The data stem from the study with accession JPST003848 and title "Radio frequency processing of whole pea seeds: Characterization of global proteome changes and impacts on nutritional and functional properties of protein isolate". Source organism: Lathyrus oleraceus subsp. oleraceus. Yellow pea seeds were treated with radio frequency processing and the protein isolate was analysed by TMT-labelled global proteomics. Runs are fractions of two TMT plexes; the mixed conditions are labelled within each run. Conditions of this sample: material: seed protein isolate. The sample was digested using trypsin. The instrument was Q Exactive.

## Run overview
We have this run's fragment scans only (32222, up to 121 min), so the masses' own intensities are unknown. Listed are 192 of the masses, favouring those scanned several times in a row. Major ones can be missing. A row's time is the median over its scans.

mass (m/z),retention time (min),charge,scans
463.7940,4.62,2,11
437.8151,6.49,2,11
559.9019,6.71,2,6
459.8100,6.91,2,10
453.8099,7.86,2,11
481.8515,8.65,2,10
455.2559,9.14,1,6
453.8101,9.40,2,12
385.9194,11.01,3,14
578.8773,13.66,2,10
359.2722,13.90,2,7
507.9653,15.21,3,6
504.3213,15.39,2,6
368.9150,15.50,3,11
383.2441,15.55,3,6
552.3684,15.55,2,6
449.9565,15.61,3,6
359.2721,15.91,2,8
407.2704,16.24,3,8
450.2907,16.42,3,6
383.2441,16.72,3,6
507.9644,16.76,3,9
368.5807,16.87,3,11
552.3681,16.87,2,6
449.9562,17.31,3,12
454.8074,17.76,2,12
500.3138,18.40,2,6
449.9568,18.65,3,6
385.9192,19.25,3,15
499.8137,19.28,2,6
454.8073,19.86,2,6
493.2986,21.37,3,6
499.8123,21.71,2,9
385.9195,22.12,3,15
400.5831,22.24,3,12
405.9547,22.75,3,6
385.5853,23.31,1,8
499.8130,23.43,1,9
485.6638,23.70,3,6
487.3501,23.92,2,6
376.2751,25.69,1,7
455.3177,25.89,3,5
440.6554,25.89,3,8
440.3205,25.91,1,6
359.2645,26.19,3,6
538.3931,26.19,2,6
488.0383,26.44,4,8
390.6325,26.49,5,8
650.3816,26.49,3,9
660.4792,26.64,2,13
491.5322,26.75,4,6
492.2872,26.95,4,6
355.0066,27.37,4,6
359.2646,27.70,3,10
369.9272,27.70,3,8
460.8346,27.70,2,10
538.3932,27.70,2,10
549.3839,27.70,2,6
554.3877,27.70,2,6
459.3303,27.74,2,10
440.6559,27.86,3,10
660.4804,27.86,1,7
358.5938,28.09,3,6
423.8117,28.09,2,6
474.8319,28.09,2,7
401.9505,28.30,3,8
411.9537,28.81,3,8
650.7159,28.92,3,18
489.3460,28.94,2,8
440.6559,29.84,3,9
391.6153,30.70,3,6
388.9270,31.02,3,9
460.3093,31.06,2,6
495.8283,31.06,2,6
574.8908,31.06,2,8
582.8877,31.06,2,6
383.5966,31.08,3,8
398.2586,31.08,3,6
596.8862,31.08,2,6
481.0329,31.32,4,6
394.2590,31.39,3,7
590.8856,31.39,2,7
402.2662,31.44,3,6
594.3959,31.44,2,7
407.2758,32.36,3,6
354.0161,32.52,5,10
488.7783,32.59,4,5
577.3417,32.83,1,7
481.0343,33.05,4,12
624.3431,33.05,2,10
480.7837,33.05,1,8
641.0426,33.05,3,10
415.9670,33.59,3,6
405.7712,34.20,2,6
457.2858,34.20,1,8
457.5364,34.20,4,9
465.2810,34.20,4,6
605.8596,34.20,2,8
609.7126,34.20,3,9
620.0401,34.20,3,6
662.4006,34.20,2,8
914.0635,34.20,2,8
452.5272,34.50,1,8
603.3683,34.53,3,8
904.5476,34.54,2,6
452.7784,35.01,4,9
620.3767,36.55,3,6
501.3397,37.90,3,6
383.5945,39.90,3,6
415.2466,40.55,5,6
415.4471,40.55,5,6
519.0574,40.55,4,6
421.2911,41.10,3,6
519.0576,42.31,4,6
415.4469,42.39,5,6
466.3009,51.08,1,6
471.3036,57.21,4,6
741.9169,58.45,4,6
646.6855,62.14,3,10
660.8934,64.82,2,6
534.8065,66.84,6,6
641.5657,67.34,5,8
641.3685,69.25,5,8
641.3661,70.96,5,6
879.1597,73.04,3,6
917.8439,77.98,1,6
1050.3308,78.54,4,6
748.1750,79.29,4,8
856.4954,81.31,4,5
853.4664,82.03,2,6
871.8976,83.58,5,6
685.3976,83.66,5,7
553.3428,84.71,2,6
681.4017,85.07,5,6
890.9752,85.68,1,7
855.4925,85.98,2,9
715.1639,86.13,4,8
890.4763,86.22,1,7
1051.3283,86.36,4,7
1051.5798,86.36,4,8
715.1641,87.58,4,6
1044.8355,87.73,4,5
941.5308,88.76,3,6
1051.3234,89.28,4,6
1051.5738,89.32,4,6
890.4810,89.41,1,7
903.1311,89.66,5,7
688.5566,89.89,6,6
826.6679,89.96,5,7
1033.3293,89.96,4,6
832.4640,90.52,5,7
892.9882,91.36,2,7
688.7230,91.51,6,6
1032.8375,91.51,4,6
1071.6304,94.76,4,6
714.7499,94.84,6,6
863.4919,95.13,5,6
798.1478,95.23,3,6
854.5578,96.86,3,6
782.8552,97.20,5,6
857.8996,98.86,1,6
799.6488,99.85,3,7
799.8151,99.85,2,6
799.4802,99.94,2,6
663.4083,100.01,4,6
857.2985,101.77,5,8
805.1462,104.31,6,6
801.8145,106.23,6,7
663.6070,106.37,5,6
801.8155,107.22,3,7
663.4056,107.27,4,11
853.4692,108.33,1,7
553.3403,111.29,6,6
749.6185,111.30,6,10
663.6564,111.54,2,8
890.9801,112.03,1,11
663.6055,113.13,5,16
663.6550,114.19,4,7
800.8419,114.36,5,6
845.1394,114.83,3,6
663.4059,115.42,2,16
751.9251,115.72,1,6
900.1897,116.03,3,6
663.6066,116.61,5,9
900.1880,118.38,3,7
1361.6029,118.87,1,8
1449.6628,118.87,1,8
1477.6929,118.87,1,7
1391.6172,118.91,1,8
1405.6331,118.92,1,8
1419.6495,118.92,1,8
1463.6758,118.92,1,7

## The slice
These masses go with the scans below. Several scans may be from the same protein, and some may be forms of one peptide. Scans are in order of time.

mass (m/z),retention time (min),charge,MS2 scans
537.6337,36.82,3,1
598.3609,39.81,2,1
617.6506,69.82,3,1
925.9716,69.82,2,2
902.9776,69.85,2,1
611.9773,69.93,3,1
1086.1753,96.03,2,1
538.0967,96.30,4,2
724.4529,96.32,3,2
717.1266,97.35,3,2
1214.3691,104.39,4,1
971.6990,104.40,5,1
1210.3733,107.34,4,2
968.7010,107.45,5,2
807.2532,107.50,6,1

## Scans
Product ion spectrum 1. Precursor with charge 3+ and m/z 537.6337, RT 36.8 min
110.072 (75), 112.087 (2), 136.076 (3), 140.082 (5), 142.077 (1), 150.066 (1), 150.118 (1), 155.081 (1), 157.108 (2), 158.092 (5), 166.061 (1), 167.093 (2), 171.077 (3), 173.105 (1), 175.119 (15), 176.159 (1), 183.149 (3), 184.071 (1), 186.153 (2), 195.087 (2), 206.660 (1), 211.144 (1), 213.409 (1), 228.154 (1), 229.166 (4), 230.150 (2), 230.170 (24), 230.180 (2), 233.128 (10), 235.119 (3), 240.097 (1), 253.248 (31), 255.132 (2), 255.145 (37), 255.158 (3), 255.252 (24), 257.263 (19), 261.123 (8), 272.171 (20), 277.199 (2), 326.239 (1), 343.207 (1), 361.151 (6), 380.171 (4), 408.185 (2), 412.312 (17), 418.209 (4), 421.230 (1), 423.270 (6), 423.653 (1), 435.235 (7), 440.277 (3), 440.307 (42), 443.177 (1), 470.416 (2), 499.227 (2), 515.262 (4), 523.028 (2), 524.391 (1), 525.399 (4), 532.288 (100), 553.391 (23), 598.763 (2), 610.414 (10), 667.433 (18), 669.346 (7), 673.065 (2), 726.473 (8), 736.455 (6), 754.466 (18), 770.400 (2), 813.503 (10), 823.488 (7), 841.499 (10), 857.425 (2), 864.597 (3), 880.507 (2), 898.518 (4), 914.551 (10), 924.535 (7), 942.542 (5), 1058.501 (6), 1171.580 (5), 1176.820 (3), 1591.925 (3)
Matched peaks:
175.12	y1
272.17	y2
435.24	y3
532.29	y4
669.35	y5
770.40	y6
857.43	y7
1058.50	y10
1171.58	y11
440.31	b2
553.39	b3
610.41	b4
667.43	b5
754.47	b6
841.50	b7
942.54	b8
157.11	y1-H2O
158.09	y1-NH3
255.15	y2-NH3
418.21	y3-NH3
515.26	y4-NH3
736.46	b6-H2O
823.49	b7-H2O
924.54	b8-H2O
412.31	a2
525.40	a3
726.47	a6
813.50	a7
914.55	a8
233.13	PY-CO internal
235.12	HP internal
261.12	PY internal
499.23	THPY internal
110.07	Imm-H
112.09	Imm-R-NH3
136.08	Imm-Y
230.17	cleaved tag
Sequences that fit:
#1 (tmt)-PILGGSSTHPYPR [99%]
From: Seed linoleate 9S-lipoxygenase-2 (LOX1.2, P14856)

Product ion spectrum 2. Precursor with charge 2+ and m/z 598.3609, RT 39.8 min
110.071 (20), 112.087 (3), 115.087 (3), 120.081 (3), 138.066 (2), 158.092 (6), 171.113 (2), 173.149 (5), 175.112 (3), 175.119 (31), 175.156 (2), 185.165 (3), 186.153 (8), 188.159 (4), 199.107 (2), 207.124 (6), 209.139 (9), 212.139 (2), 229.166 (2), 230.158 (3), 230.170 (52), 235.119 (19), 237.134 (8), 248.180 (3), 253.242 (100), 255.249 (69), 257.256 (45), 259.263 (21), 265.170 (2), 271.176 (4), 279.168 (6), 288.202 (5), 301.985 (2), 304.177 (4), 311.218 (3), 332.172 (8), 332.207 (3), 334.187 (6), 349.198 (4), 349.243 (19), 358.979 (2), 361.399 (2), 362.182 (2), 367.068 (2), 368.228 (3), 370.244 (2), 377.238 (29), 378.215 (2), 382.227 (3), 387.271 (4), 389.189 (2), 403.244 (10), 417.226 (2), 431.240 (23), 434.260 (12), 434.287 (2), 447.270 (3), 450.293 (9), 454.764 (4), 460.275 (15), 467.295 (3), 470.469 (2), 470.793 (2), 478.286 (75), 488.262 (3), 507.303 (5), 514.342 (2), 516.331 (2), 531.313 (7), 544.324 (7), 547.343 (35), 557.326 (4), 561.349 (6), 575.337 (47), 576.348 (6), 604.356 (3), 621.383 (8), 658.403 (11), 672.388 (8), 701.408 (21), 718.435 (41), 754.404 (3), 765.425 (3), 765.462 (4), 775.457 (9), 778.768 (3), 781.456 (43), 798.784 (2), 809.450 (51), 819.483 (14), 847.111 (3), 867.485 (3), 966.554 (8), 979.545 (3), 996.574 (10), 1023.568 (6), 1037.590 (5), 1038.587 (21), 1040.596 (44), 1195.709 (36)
Matched peaks:
175.12	y1
288.20	y2
387.27	y3
621.38	y5
718.44	y6
819.48	y7
377.24	b1
478.29	b2
575.34	b3
672.39	b4
809.45	b5
454.76	b6(2+)
158.09	y1-NH3
271.18	y2-NH3
370.24	y3-NH3
507.30	y4-NH3
604.36	y5-NH3
701.41	y6-NH3
460.28	b2-H2O
557.33	b3-H2O
349.24	a1
450.29	a2
547.34	a3
781.46	a5
1195.71	prec
332.17	PPH internal
334.19	PHV internal
431.24	PPHV internal
447.27	PHVI internal
544.32	PPHVI internal
110.07	Imm-H
112.09	Imm-R-NH3
120.08	Imm-F
230.17	cleaved tag
Sequences that fit:
#1 (tmt)-FTPPHVIR [99%]
From: Seed linoleate 9S-lipoxygenase-2 (LOX1.2, P14856)

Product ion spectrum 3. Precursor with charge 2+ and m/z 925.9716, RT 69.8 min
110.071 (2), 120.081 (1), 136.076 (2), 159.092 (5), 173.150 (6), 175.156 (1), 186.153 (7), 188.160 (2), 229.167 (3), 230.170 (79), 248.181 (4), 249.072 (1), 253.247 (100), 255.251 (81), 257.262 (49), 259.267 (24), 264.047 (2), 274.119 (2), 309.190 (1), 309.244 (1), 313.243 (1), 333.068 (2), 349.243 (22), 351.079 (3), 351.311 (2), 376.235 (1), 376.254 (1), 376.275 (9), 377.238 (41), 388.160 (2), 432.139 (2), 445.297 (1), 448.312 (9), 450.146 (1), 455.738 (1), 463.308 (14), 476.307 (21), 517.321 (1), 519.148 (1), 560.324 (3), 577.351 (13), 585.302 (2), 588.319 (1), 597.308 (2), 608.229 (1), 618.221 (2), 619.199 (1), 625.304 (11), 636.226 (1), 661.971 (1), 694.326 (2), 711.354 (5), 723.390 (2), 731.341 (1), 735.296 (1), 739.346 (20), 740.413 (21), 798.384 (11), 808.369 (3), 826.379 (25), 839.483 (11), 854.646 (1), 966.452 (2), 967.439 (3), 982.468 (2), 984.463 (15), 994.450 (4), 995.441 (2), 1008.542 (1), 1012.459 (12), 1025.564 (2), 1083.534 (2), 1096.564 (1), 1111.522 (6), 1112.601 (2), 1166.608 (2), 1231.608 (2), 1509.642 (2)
Matched peaks:
376.28	y1
463.31	y2
577.35	y3
740.41	y4
839.48	y5
1025.56	y6
1112.60	y7
377.24	b1
476.31	b2
625.30	b3
739.35	b4
826.38	b5
1012.46	b6
1111.52	b7
445.30	y2-H2O
560.32	y3-NH3
723.39	y4-NH3
1008.54	y6-NH3
808.37	b5-H2O
994.45	b6-H2O
995.44	b6-NH3
349.24	a1
448.31	a2
597.31	a3
711.35	a4
798.38	a5
984.46	a6
1083.53	a7
333.07	C[+45.9877]NS-H2O internal
351.08	C[+45.9877]NS internal
388.16	NSW internal
450.15	VC[+45.9877]NS internal
120.08	Imm-F
136.08	Imm-Y
159.09	Imm-W
230.17	cleaved tag
Sequences that fit:
#1 [+229.1629]-FVC[+45.9877]NSWVYNSK[+229.1629] [90%]
From: Seed linoleate 9S-lipoxygenase-2 (LOX1.2, P14856)

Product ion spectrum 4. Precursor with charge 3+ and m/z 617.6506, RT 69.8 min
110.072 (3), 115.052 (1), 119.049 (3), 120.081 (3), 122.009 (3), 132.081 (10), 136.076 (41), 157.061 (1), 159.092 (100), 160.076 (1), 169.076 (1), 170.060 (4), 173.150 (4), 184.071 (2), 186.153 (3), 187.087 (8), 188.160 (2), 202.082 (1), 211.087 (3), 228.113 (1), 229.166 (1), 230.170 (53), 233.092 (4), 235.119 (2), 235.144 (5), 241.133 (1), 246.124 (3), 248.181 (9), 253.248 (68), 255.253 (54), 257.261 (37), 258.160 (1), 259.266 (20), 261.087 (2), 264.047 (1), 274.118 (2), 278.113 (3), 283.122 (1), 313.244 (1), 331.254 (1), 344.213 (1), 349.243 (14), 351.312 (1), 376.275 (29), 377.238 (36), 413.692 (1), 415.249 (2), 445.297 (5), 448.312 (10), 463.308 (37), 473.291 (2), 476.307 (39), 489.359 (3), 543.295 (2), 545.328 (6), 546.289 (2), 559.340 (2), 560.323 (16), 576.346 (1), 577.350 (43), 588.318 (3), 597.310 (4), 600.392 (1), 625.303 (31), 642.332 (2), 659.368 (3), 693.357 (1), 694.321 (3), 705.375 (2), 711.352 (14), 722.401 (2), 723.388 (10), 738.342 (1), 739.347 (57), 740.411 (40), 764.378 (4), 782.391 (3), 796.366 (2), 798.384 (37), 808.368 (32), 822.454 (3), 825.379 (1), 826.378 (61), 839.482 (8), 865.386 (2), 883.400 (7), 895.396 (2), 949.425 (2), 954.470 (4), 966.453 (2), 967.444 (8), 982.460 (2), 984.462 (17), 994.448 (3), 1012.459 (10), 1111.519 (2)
Same neutral mass as scan 3, at another charge and at about the same time. The peaks in common include scan 3's b5, b6, b7, y1, y2, y3, y4 and y5.
Matched peaks:
376.28	y1
463.31	y2
577.35	y3
740.41	y4
839.48	y5
377.24	b1
476.31	b2
625.30	b3
739.35	b4
826.38	b5
1012.46	b6
1111.52	b7
445.30	y2-H2O
559.34	y3-H2O
560.32	y3-NH3
722.40	y4-H2O
723.39	y4-NH3
822.45	y5-NH3
808.37	b5-H2O
994.45	b6-H2O
349.24	a1
448.31	a2
597.31	a3
711.35	a4
798.38	a5
984.46	a6
184.07	NS-H2O internal
202.08	NS internal
246.12	SW-CO internal
264.05	C[+45.9877]N internal
274.12	SW internal
278.11	YN internal
120.08	Imm-F
136.08	Imm-Y
159.09	Imm-W
230.17	cleaved tag
Sequences that fit:
#1 [+229.1629]-FVC[+45.9877]NSWVYNSK[+229.1629] [90%]
From: Seed linoleate 9S-lipoxygenase-2 (LOX1.2, P14856)

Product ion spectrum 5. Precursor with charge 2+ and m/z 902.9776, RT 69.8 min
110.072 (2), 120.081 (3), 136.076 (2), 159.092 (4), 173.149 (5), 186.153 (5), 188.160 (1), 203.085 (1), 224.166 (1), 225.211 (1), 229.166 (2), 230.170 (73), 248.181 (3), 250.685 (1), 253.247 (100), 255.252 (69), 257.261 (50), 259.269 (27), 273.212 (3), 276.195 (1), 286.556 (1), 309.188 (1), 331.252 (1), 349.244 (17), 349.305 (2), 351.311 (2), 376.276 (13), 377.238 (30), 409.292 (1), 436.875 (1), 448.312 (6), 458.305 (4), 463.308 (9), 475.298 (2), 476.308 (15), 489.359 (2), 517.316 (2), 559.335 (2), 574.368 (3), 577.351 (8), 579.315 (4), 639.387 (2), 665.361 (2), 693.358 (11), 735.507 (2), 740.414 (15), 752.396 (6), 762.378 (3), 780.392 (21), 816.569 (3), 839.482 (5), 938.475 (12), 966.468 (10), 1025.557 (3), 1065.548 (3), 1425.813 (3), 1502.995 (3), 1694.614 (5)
Relative to scan 3, this peptide measures about 45.99 Da lighter. Shared peaks include that scan's b1, b2, y1, y2, y3, y4, y5 and y6. Shifted by that mass: that scan's b3 to 579.32, b4 to 693.36, b5 to 780.39, b6 to 966.47, b7 to 1065.55.
Matched peaks:
376.28	y1
463.31	y2
577.35	y3
740.41	y4
839.48	y5
1025.56	y6
377.24	b1
476.31	b2
579.32	b3
693.36	b4
780.39	b5
966.47	b6
1065.55	b7
559.34	y3-H2O
762.38	b5-H2O
349.24	a1
448.31	a2
665.36	a4
752.40	a5
938.48	a6
120.08	Imm-F
136.08	Imm-Y
159.09	Imm-W
230.17	cleaved tag
Sequences that fit:
#1 [+229.1629]-FVCNSWVYNSK[+229.1629] [90%]
From: Seed linoleate 9S-lipoxygenase-2 (LOX1.2, P14856)

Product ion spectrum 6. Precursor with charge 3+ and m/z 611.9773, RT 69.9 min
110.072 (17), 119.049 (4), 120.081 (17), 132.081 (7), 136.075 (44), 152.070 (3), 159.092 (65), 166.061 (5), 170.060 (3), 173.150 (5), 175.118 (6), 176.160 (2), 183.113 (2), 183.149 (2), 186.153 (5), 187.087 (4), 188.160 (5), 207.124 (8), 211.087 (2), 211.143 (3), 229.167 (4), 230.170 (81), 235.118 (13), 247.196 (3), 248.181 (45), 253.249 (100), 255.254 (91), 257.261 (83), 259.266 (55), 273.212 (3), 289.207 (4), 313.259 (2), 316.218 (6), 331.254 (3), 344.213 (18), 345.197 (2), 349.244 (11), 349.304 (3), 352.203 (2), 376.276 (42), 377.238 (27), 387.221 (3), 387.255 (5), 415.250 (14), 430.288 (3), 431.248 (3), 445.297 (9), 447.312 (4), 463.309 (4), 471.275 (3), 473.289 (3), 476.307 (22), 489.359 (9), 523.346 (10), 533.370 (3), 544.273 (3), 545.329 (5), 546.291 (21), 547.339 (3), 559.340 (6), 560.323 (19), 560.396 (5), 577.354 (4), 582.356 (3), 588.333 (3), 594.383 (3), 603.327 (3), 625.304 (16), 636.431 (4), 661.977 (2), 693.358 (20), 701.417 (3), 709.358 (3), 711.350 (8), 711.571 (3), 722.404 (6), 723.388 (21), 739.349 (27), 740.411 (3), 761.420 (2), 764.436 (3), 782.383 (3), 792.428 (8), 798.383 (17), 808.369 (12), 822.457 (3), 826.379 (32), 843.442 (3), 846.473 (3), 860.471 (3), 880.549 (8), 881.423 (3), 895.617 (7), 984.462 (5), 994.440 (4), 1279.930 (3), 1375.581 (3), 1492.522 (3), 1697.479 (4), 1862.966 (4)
Matched peaks: none
Sequences that fit: no peptide assigned

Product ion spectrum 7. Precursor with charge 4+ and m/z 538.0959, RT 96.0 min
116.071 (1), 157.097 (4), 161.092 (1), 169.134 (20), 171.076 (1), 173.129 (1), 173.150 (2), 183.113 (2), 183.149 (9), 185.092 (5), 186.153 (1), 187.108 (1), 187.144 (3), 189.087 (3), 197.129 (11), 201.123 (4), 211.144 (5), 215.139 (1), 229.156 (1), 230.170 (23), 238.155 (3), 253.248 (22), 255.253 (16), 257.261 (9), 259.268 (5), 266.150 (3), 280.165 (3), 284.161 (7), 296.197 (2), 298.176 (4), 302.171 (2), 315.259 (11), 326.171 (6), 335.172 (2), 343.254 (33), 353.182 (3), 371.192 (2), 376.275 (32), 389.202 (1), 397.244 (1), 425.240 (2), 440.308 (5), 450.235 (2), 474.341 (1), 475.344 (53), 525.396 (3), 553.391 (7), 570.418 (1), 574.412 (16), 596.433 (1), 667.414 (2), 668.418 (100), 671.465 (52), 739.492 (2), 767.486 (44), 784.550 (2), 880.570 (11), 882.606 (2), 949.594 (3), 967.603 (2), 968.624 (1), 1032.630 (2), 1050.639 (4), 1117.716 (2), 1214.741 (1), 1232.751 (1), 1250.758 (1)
Matched peaks:
376.28	y1
475.34	y2
574.41	y3
671.47	y4
784.55	y5
343.25	b1
440.31	b2
553.39	b3
668.42	b4
767.49	b5
880.57	b6
967.60	b7
949.59	b7-H2O
1050.64	b8-H2O
1250.76	b10-H2O
315.26	a1
525.40	a3
739.49	a5
157.10	SP-CO internal
161.09	ST-CO internal
169.13	PV-CO internal
171.08	ST-H2O internal
173.13	IS-CO internal
183.11	IS-H2O internal
183.15	PL-CO internal
185.09	SP internal
187.14	TL-CO internal
189.09	ST internal
197.13	PV internal
201.12	IS internal
211.14	PL internal
215.14	TL internal
280.17	LSP-H2O internal
284.16	IST-H2O internal
296.20	PVV internal
298.18	LSP internal
302.17	IST internal
326.17	PLD internal
389.20	STLS internal
425.24	PLDV internal
230.17	cleaved tag
Sequences that fit:
#1 (tmt)-LPLDVISTLSPLPVVK(tmt) [50%]
#2 (tmt)-LPLDVISTISPLPVVK(tmt) [50%]
From: Seed linoleate 9S-lipoxygenase-2 (LOX1.2, P14856)

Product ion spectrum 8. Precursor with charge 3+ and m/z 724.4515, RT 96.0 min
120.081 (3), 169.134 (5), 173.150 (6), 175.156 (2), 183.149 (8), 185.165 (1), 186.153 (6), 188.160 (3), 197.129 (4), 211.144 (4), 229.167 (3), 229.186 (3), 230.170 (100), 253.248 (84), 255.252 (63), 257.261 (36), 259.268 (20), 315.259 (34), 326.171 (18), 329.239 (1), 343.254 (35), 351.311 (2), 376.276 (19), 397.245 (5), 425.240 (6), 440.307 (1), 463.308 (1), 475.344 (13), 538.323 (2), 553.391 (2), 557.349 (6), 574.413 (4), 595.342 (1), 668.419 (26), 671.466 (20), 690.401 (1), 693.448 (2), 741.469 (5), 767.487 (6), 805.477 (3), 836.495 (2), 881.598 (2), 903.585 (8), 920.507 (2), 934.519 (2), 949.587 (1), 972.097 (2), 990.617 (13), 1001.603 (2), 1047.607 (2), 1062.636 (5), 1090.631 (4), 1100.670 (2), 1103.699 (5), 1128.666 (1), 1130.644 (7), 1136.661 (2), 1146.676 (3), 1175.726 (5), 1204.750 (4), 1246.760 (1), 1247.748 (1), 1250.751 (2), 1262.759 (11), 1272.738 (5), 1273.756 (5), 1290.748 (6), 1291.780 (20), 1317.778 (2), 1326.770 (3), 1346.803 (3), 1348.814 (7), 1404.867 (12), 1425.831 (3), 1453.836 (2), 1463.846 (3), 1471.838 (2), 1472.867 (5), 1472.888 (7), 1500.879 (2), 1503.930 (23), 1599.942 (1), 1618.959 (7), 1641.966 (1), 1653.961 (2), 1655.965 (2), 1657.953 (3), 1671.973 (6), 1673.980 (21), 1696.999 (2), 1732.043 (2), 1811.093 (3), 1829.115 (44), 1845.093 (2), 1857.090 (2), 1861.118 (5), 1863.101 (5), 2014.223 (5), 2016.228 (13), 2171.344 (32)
Matched peaks: none
Sequences that fit: unidentified

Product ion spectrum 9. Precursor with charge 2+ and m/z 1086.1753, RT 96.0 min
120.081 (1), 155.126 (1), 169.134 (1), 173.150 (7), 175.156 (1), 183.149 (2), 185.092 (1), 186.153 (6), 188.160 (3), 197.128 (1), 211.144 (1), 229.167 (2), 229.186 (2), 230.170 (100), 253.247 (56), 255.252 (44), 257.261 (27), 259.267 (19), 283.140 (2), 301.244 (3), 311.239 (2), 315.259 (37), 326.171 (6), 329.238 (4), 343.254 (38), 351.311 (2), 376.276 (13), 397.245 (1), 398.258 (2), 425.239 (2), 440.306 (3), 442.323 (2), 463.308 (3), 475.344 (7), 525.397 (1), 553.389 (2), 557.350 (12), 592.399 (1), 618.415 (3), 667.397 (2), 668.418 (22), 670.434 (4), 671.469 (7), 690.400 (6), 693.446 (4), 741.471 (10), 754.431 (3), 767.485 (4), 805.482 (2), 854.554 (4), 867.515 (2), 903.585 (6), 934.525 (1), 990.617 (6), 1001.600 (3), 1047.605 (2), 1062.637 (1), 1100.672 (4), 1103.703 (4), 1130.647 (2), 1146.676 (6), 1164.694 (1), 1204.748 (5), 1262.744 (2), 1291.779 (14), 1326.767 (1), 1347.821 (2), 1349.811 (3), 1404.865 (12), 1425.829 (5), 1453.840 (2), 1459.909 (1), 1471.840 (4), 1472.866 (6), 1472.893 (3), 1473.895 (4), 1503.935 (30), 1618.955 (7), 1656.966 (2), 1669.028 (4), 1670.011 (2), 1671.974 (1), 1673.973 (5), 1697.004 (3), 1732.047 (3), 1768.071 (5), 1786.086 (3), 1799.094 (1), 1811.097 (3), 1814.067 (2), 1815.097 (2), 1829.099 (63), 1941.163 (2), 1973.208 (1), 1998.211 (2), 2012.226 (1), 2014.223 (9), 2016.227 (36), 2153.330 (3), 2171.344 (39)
Matched peaks: none
Sequences that fit: unknown

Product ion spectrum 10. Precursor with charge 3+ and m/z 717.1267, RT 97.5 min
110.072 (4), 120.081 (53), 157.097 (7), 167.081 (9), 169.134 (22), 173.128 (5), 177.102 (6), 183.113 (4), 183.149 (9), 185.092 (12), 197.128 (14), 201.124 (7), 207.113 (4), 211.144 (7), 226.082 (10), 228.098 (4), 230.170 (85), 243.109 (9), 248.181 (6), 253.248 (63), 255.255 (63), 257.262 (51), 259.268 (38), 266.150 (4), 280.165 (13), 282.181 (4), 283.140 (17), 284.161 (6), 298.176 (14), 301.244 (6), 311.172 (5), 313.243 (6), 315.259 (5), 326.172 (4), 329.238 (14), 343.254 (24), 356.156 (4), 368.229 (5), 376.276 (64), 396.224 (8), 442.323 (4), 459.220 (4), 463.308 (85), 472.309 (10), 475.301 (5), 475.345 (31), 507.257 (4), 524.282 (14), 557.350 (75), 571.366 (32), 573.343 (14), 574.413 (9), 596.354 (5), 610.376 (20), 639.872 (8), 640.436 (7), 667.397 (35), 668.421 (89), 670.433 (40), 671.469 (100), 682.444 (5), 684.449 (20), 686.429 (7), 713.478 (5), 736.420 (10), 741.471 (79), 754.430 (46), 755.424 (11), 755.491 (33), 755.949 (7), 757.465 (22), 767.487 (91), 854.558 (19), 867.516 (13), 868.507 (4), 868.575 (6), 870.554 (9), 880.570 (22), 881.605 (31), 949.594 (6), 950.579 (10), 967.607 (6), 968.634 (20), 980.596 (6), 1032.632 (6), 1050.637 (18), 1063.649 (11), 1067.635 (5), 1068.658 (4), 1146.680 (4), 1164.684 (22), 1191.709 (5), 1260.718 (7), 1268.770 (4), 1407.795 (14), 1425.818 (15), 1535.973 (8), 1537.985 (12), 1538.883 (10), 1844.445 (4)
Matched peaks:
376.28	y1
475.35	y2
574.41	y3
671.47	y4
881.61	y6
968.63	y7
741.47	y12(2+)
343.25	b1
668.42	b4
767.49	b5
880.57	b6
967.61	b7
1068.66	b8
1268.77	b10
949.59	b7-H2O
1050.64	b8-H2O
315.26	a1
280.17	LSP-H2O internal
298.18	LSP internal
326.17	PLD internal
230.17	cleaved tag
Sequences that fit:
#1 (tmt)-LPLDVISTLSPLPVVK(tmt) [50%]
#2 (tmt)-LPLDVISTISPLPVVK(tmt) [50%]
From: Seed linoleate 9S-lipoxygenase-2 (LOX1.2, P14856)

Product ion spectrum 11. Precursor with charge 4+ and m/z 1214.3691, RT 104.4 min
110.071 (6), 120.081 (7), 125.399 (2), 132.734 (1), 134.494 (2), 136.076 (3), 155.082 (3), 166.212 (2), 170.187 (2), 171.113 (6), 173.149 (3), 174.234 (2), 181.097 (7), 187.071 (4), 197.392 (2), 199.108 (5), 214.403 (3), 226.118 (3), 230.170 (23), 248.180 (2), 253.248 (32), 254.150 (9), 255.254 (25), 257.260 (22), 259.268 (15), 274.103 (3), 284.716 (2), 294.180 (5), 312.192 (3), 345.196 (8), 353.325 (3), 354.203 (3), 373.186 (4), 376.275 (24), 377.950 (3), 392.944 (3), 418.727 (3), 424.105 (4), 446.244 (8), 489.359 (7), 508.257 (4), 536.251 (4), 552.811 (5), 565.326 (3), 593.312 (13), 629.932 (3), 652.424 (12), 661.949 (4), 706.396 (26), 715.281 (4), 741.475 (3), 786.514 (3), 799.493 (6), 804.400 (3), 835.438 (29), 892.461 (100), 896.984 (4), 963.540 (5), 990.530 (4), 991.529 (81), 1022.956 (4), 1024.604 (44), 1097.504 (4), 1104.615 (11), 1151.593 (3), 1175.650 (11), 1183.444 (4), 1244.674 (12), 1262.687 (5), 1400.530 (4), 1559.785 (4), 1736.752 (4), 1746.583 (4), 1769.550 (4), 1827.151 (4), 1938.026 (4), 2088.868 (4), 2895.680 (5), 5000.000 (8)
Matched peaks:
376.28	y1
489.36	y2
652.42	y3
799.49	y4
1024.60	y7
345.20	b1
446.24	b2
593.31	b3
706.40	b4
835.44	b5
892.46	b6
991.53	b7
1104.62	b8
1175.65	b9
1262.69	b10
1244.67	b10-H2O
963.54	a7
155.08	PG internal
171.11	LG internal
181.10	PT-H2O internal
187.07	EG internal
199.11	PT internal
226.12	PGA internal
274.10	GES internal
294.18	LPT-H2O internal
312.19	LPT internal
373.19	PGAF internal
536.25	PGAFY internal
110.07	Imm-H
120.08	Imm-F
136.08	Imm-Y
230.17	cleaved tag
Sequences that fit:
#1 (tmt)-DTFLEGVLASLPTLGAGESAFNIHFEWDHEM(ox)GIPGAFYIK(tmt) [90%]
From: Seed linoleate 9S-lipoxygenase-2 (LOX1.2, P14856)

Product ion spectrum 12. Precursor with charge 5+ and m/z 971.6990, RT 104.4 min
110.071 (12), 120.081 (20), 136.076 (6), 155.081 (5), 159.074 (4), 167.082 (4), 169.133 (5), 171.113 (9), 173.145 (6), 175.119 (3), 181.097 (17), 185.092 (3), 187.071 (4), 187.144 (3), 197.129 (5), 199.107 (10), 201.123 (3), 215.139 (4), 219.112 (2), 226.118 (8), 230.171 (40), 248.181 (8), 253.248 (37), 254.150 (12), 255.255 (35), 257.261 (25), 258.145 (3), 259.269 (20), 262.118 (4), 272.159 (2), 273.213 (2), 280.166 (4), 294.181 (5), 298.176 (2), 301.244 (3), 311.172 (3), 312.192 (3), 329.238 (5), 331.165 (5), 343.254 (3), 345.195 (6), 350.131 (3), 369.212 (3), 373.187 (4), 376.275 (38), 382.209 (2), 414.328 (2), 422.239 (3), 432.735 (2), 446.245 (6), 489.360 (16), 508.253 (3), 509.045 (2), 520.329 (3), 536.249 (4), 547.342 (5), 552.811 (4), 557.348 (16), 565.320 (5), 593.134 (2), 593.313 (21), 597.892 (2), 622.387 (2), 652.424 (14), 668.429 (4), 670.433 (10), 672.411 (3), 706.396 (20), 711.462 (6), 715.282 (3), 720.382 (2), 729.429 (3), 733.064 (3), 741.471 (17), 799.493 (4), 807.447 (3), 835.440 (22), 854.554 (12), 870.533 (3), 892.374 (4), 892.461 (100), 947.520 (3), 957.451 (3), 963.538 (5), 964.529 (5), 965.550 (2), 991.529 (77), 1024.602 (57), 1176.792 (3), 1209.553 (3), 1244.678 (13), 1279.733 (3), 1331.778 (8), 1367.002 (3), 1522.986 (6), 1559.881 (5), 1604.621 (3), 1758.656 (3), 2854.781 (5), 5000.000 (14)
The same neutral mass as scan 11, at another charge and at about the same time. Recurring here: that scan's b5, b6, b7, y1, y2, y3, y4 and y7.
Matched peaks:
376.28	y1
489.36	y2
652.42	y3
799.49	y4
870.53	y5
1024.60	y7
345.20	b1
446.25	b2
593.31	b3
706.40	b4
835.44	b5
892.46	b6
991.53	b7
1244.68	b10-H2O
565.32	a3
807.45	a5
963.54	a7
155.08	PG internal
171.11	LG internal
181.10	PT-H2O internal
187.07	EG internal
187.14	TL-CO internal
197.13	TL-H2O internal
199.11	PT internal
201.12	SL internal
215.14	TL internal
219.11	AF internal
226.12	PGA internal
254.15	LAS-H2O internal
262.12	FN internal
272.16	LAS internal
280.17	SLP-H2O internal
294.18	LPT-H2O internal
298.18	SLP internal
312.19	LPT internal
369.21	ASLP internal
373.19	PGAF internal
536.25	PGAFY internal
110.07	Imm-H
120.08	Imm-F
136.08	Imm-Y
230.17	cleaved tag
Sequences that fit:
#1 (tmt)-DTFLEGVLASLPTLGAGESAFNIHFEWDHEM(ox)GIPGAFYIK(tmt) [90%]
From: Seed linoleate 9S-lipoxygenase-2 (LOX1.2, P14856)

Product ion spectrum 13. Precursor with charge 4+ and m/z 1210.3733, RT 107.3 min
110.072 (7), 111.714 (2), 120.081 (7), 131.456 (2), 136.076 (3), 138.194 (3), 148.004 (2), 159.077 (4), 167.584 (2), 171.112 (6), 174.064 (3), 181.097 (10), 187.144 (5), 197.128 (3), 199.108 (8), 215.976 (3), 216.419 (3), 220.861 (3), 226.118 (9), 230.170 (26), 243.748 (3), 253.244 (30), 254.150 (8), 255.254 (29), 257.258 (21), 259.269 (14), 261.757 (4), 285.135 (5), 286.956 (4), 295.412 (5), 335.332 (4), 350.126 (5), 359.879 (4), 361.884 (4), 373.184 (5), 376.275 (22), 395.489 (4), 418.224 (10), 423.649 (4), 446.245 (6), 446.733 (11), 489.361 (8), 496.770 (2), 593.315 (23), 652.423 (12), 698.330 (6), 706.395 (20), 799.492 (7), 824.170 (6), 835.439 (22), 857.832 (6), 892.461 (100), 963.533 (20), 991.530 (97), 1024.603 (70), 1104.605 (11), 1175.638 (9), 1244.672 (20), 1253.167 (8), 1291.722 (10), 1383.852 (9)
Relative to scan 11, the neutral mass is about 15.98 Da lighter. The peaks in common include that scan's b6, b7, b8, y1, y2, y3, y4 and y7.
Matched peaks:
376.28	y1
489.36	y2
652.42	y3
799.49	y4
1024.60	y7
446.25	b2
593.32	b3
706.40	b4
835.44	b5
892.46	b6
991.53	b7
1104.61	b8
1244.67	b10-H2O
963.53	a7
159.08	AS internal
171.11	LG internal
181.10	PT-H2O internal
199.11	PT internal
226.12	PGA internal
285.14	HF internal
373.18	PGAF internal
110.07	Imm-H
120.08	Imm-F
136.08	Imm-Y
230.17	cleaved tag
Sequences that fit:
#1 (tmt)-DTFLEGVLASLPTLGAGESAFNIHFEWDHEMGIPGAFYIK(tmt) [90%]
From: Seed linoleate 9S-lipoxygenase-2 (LOX1.2, P14856)

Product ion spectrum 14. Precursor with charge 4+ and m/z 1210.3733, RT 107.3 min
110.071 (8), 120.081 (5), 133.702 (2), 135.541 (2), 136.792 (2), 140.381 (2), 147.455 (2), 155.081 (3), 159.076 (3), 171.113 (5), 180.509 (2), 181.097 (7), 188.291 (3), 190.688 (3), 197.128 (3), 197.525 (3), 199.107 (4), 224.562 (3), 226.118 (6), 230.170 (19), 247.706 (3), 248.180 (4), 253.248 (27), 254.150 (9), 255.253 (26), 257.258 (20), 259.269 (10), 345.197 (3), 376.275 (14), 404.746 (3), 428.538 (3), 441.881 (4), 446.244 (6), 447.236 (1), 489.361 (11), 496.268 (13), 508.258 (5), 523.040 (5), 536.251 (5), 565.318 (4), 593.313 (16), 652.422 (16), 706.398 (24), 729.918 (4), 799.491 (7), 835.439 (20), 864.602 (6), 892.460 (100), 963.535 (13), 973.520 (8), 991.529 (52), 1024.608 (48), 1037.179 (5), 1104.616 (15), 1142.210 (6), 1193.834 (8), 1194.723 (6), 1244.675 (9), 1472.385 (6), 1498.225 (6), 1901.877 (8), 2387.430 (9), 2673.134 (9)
The same precursor as scan 13 and at about the same time. The peaks in common include that scan's b6, b7, b8, y1, y2, y3, y4 and y7.
Matched peaks:
376.28	y1
489.36	y2
652.42	y3
799.49	y4
1024.61	y7
345.20	b1
446.24	b2
593.31	b3
706.40	b4
835.44	b5
892.46	b6
991.53	b7
1104.62	b8
973.52	b7-H2O
1244.68	b10-H2O
565.32	a3
963.54	a7
155.08	PG internal
159.08	AS internal
171.11	LG internal
181.10	PT-H2O internal
199.11	PT internal
226.12	PGA internal
536.25	PGAFY internal
110.07	Imm-H
120.08	Imm-F
230.17	cleaved tag
Sequences that fit:
#1 (tmt)-DTFLEGVLASLPTLGAGESAFNIHFEWDHEMGIPGAFYIK(tmt) [90%]
From: Seed linoleate 9S-lipoxygenase-2 (LOX1.2, P14856)

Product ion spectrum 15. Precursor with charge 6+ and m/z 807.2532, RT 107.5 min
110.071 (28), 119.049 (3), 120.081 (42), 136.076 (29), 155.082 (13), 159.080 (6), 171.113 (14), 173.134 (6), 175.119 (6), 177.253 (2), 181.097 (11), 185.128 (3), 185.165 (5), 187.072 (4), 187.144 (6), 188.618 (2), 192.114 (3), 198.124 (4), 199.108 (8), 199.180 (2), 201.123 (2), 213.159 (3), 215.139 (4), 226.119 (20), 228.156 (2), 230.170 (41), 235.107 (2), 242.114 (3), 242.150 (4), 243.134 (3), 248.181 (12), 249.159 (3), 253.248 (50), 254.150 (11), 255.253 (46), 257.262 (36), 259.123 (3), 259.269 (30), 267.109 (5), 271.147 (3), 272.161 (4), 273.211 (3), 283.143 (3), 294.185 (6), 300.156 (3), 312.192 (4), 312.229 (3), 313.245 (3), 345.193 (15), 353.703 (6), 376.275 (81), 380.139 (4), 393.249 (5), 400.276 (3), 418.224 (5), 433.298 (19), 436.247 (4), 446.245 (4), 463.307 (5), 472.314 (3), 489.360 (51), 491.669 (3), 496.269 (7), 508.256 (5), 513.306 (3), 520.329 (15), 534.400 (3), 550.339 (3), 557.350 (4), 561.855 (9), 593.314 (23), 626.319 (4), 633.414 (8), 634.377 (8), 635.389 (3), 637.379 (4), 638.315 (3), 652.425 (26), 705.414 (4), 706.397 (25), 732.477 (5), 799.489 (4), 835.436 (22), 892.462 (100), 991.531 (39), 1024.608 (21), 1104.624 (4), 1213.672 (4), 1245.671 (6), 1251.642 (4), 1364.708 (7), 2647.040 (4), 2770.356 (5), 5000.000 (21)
The same neutral mass as scan 13, at another charge and at about the same time. Recurring here: scan 13's b6, b7, b8, y1, y2, y3, y4 and y7.
Matched peaks:
376.28	y1
489.36	y2
652.43	y3
799.49	y4
1024.61	y7
345.19	b1
446.25	b2
593.31	b3
706.40	b4
835.44	b5
892.46	b6
991.53	b7
1104.62	b8
635.39	y3-NH3
155.08	PG internal
171.11	LG internal
181.10	PT-H2O internal
185.13	LA internal
185.17	VL-CO internal
187.07	EG internal
187.14	TL-CO internal
199.11	PT internal
201.12	SL internal
213.16	VL internal
215.14	TL internal
226.12	PGA internal
242.15	LGA internal
243.13	LE internal
254.15	LAS-H2O internal
267.11	HE internal
272.16	LAS internal
300.16	LEG internal
312.19	LPT internal
110.07	Imm-H
120.08	Imm-F
136.08	Imm-Y
230.17	cleaved tag
Sequences that fit:
#1 (tmt)-DTFLEGVLASLPTLGAGESAFNIHFEWDHEMGIPGAFYIK(tmt) [90%]
From: Seed linoleate 9S-lipoxygenase-2 (LOX1.2, P14856)

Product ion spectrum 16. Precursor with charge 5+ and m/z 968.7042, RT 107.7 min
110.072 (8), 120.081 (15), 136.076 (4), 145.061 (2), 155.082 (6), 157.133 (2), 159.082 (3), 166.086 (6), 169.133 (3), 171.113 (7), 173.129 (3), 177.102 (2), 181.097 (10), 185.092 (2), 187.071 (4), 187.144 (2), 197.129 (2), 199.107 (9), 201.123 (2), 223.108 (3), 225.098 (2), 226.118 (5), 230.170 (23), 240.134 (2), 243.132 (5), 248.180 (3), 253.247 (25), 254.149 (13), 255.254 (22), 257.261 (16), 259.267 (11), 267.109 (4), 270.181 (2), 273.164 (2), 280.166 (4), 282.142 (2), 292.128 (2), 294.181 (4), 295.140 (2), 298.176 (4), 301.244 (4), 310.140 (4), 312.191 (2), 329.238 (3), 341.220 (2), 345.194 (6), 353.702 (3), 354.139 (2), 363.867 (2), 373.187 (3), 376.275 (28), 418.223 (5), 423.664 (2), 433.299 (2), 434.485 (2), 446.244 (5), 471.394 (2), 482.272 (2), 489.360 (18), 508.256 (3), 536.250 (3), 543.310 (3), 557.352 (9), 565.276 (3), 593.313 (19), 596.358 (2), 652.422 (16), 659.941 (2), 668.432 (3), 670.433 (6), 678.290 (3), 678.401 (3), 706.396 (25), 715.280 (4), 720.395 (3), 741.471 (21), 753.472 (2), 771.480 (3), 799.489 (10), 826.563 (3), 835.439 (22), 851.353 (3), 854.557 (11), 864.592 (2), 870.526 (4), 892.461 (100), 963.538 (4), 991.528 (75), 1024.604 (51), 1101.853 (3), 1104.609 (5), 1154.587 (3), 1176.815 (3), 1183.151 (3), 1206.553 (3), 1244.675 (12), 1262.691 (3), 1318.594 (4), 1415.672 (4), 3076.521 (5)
Matched peaks:
376.28	y1
489.36	y2
652.42	y3
799.49	y4
870.53	y5
1024.60	y7
345.19	b1
446.24	b2
593.31	b3
706.40	b4
835.44	b5
892.46	b6
991.53	b7
1104.61	b8
1262.69	b10
1244.68	b10-H2O
678.40	a4
963.54	a7
155.08	PG internal
171.11	LG internal
173.13	SL-CO internal
181.10	PT-H2O internal
187.07	EG internal
199.11	PT internal
201.12	SL internal
226.12	PGA internal
243.13	LE internal
267.11	HE internal
270.18	GVL internal
280.17	SLP-H2O internal
294.18	LPT-H2O internal
298.18	SLP internal
312.19	LPT internal
341.22	GVLA internal
373.19	PGAF internal
536.25	PGAFY internal
110.07	Imm-H
120.08	Imm-F
136.08	Imm-Y
230.17	cleaved tag
Sequences that fit:
#1 (tmt)-DTFLEGVLASLPTLGAGESAFNIHFEWDHEMGIPGAFYIK(tmt) isolated at M+1 [85%]
#2 (tmt)-DTFLEGVLASLPTLGAGESAFN(deam)IHFEWDHEMGIPGAFYIK(tmt) [5%]
From: Seed linoleate 9S-lipoxygenase-2 (LOX1.2, P14856)

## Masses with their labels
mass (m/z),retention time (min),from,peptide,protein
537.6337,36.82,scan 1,(tmt)-PILGGSSTHPYPR,LOX1.2
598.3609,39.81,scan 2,(tmt)-FTPPHVIR,LOX1.2
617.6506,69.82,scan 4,[+229.1629]-FVC[+45.9877]NSWVYNSK[+229.1629],LOX1.2
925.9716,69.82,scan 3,[+229.1629]-FVC[+45.9877]NSWVYNSK[+229.1629],LOX1.2
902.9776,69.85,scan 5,[+229.1629]-FVCNSWVYNSK[+229.1629],LOX1.2
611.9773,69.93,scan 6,unknown,-
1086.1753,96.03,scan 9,unknown,-
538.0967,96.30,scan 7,(tmt)-LPLDVISTLSPLPVVK(tmt) (I or L uncertain),LOX1.2
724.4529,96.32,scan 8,unknown,-
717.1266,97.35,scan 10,(tmt)-LPLDVISTLSPLPVVK(tmt) (I or L uncertain),LOX1.2
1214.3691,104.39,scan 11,(tmt)-DTFLEGVLASLPTLGAGESAFNIHFEWDHEM(ox)GIPGAFYIK(tmt),LOX1.2
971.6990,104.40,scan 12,(tmt)-DTFLEGVLASLPTLGAGESAFNIHFEWDHEM(ox)GIPGAFYIK(tmt),LOX1.2
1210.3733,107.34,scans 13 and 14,(tmt)-DTFLEGVLASLPTLGAGESAFNIHFEWDHEMGIPGAFYIK(tmt),LOX1.2
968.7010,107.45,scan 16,(tmt)-DTFLEGVLASLPTLGAGESAFNIHFEWDHEMGIPGAFYIK(tmt) isolated at M+1,LOX1.2
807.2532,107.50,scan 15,(tmt)-DTFLEGVLASLPTLGAGESAFNIHFEWDHEMGIPGAFYIK(tmt),LOX1.2

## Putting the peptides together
- Scans 1, 2, 3, 4, 5, 7, 10, 11, 12, 13, 14, 15 and 16: 5 peptides of Seed linoleate 9S-lipoxygenase-2 (LOX1.2, P14856). These scans cover residues 87-126, 151-161, 230-242, 325-340 and 353-360 of its 864 residues.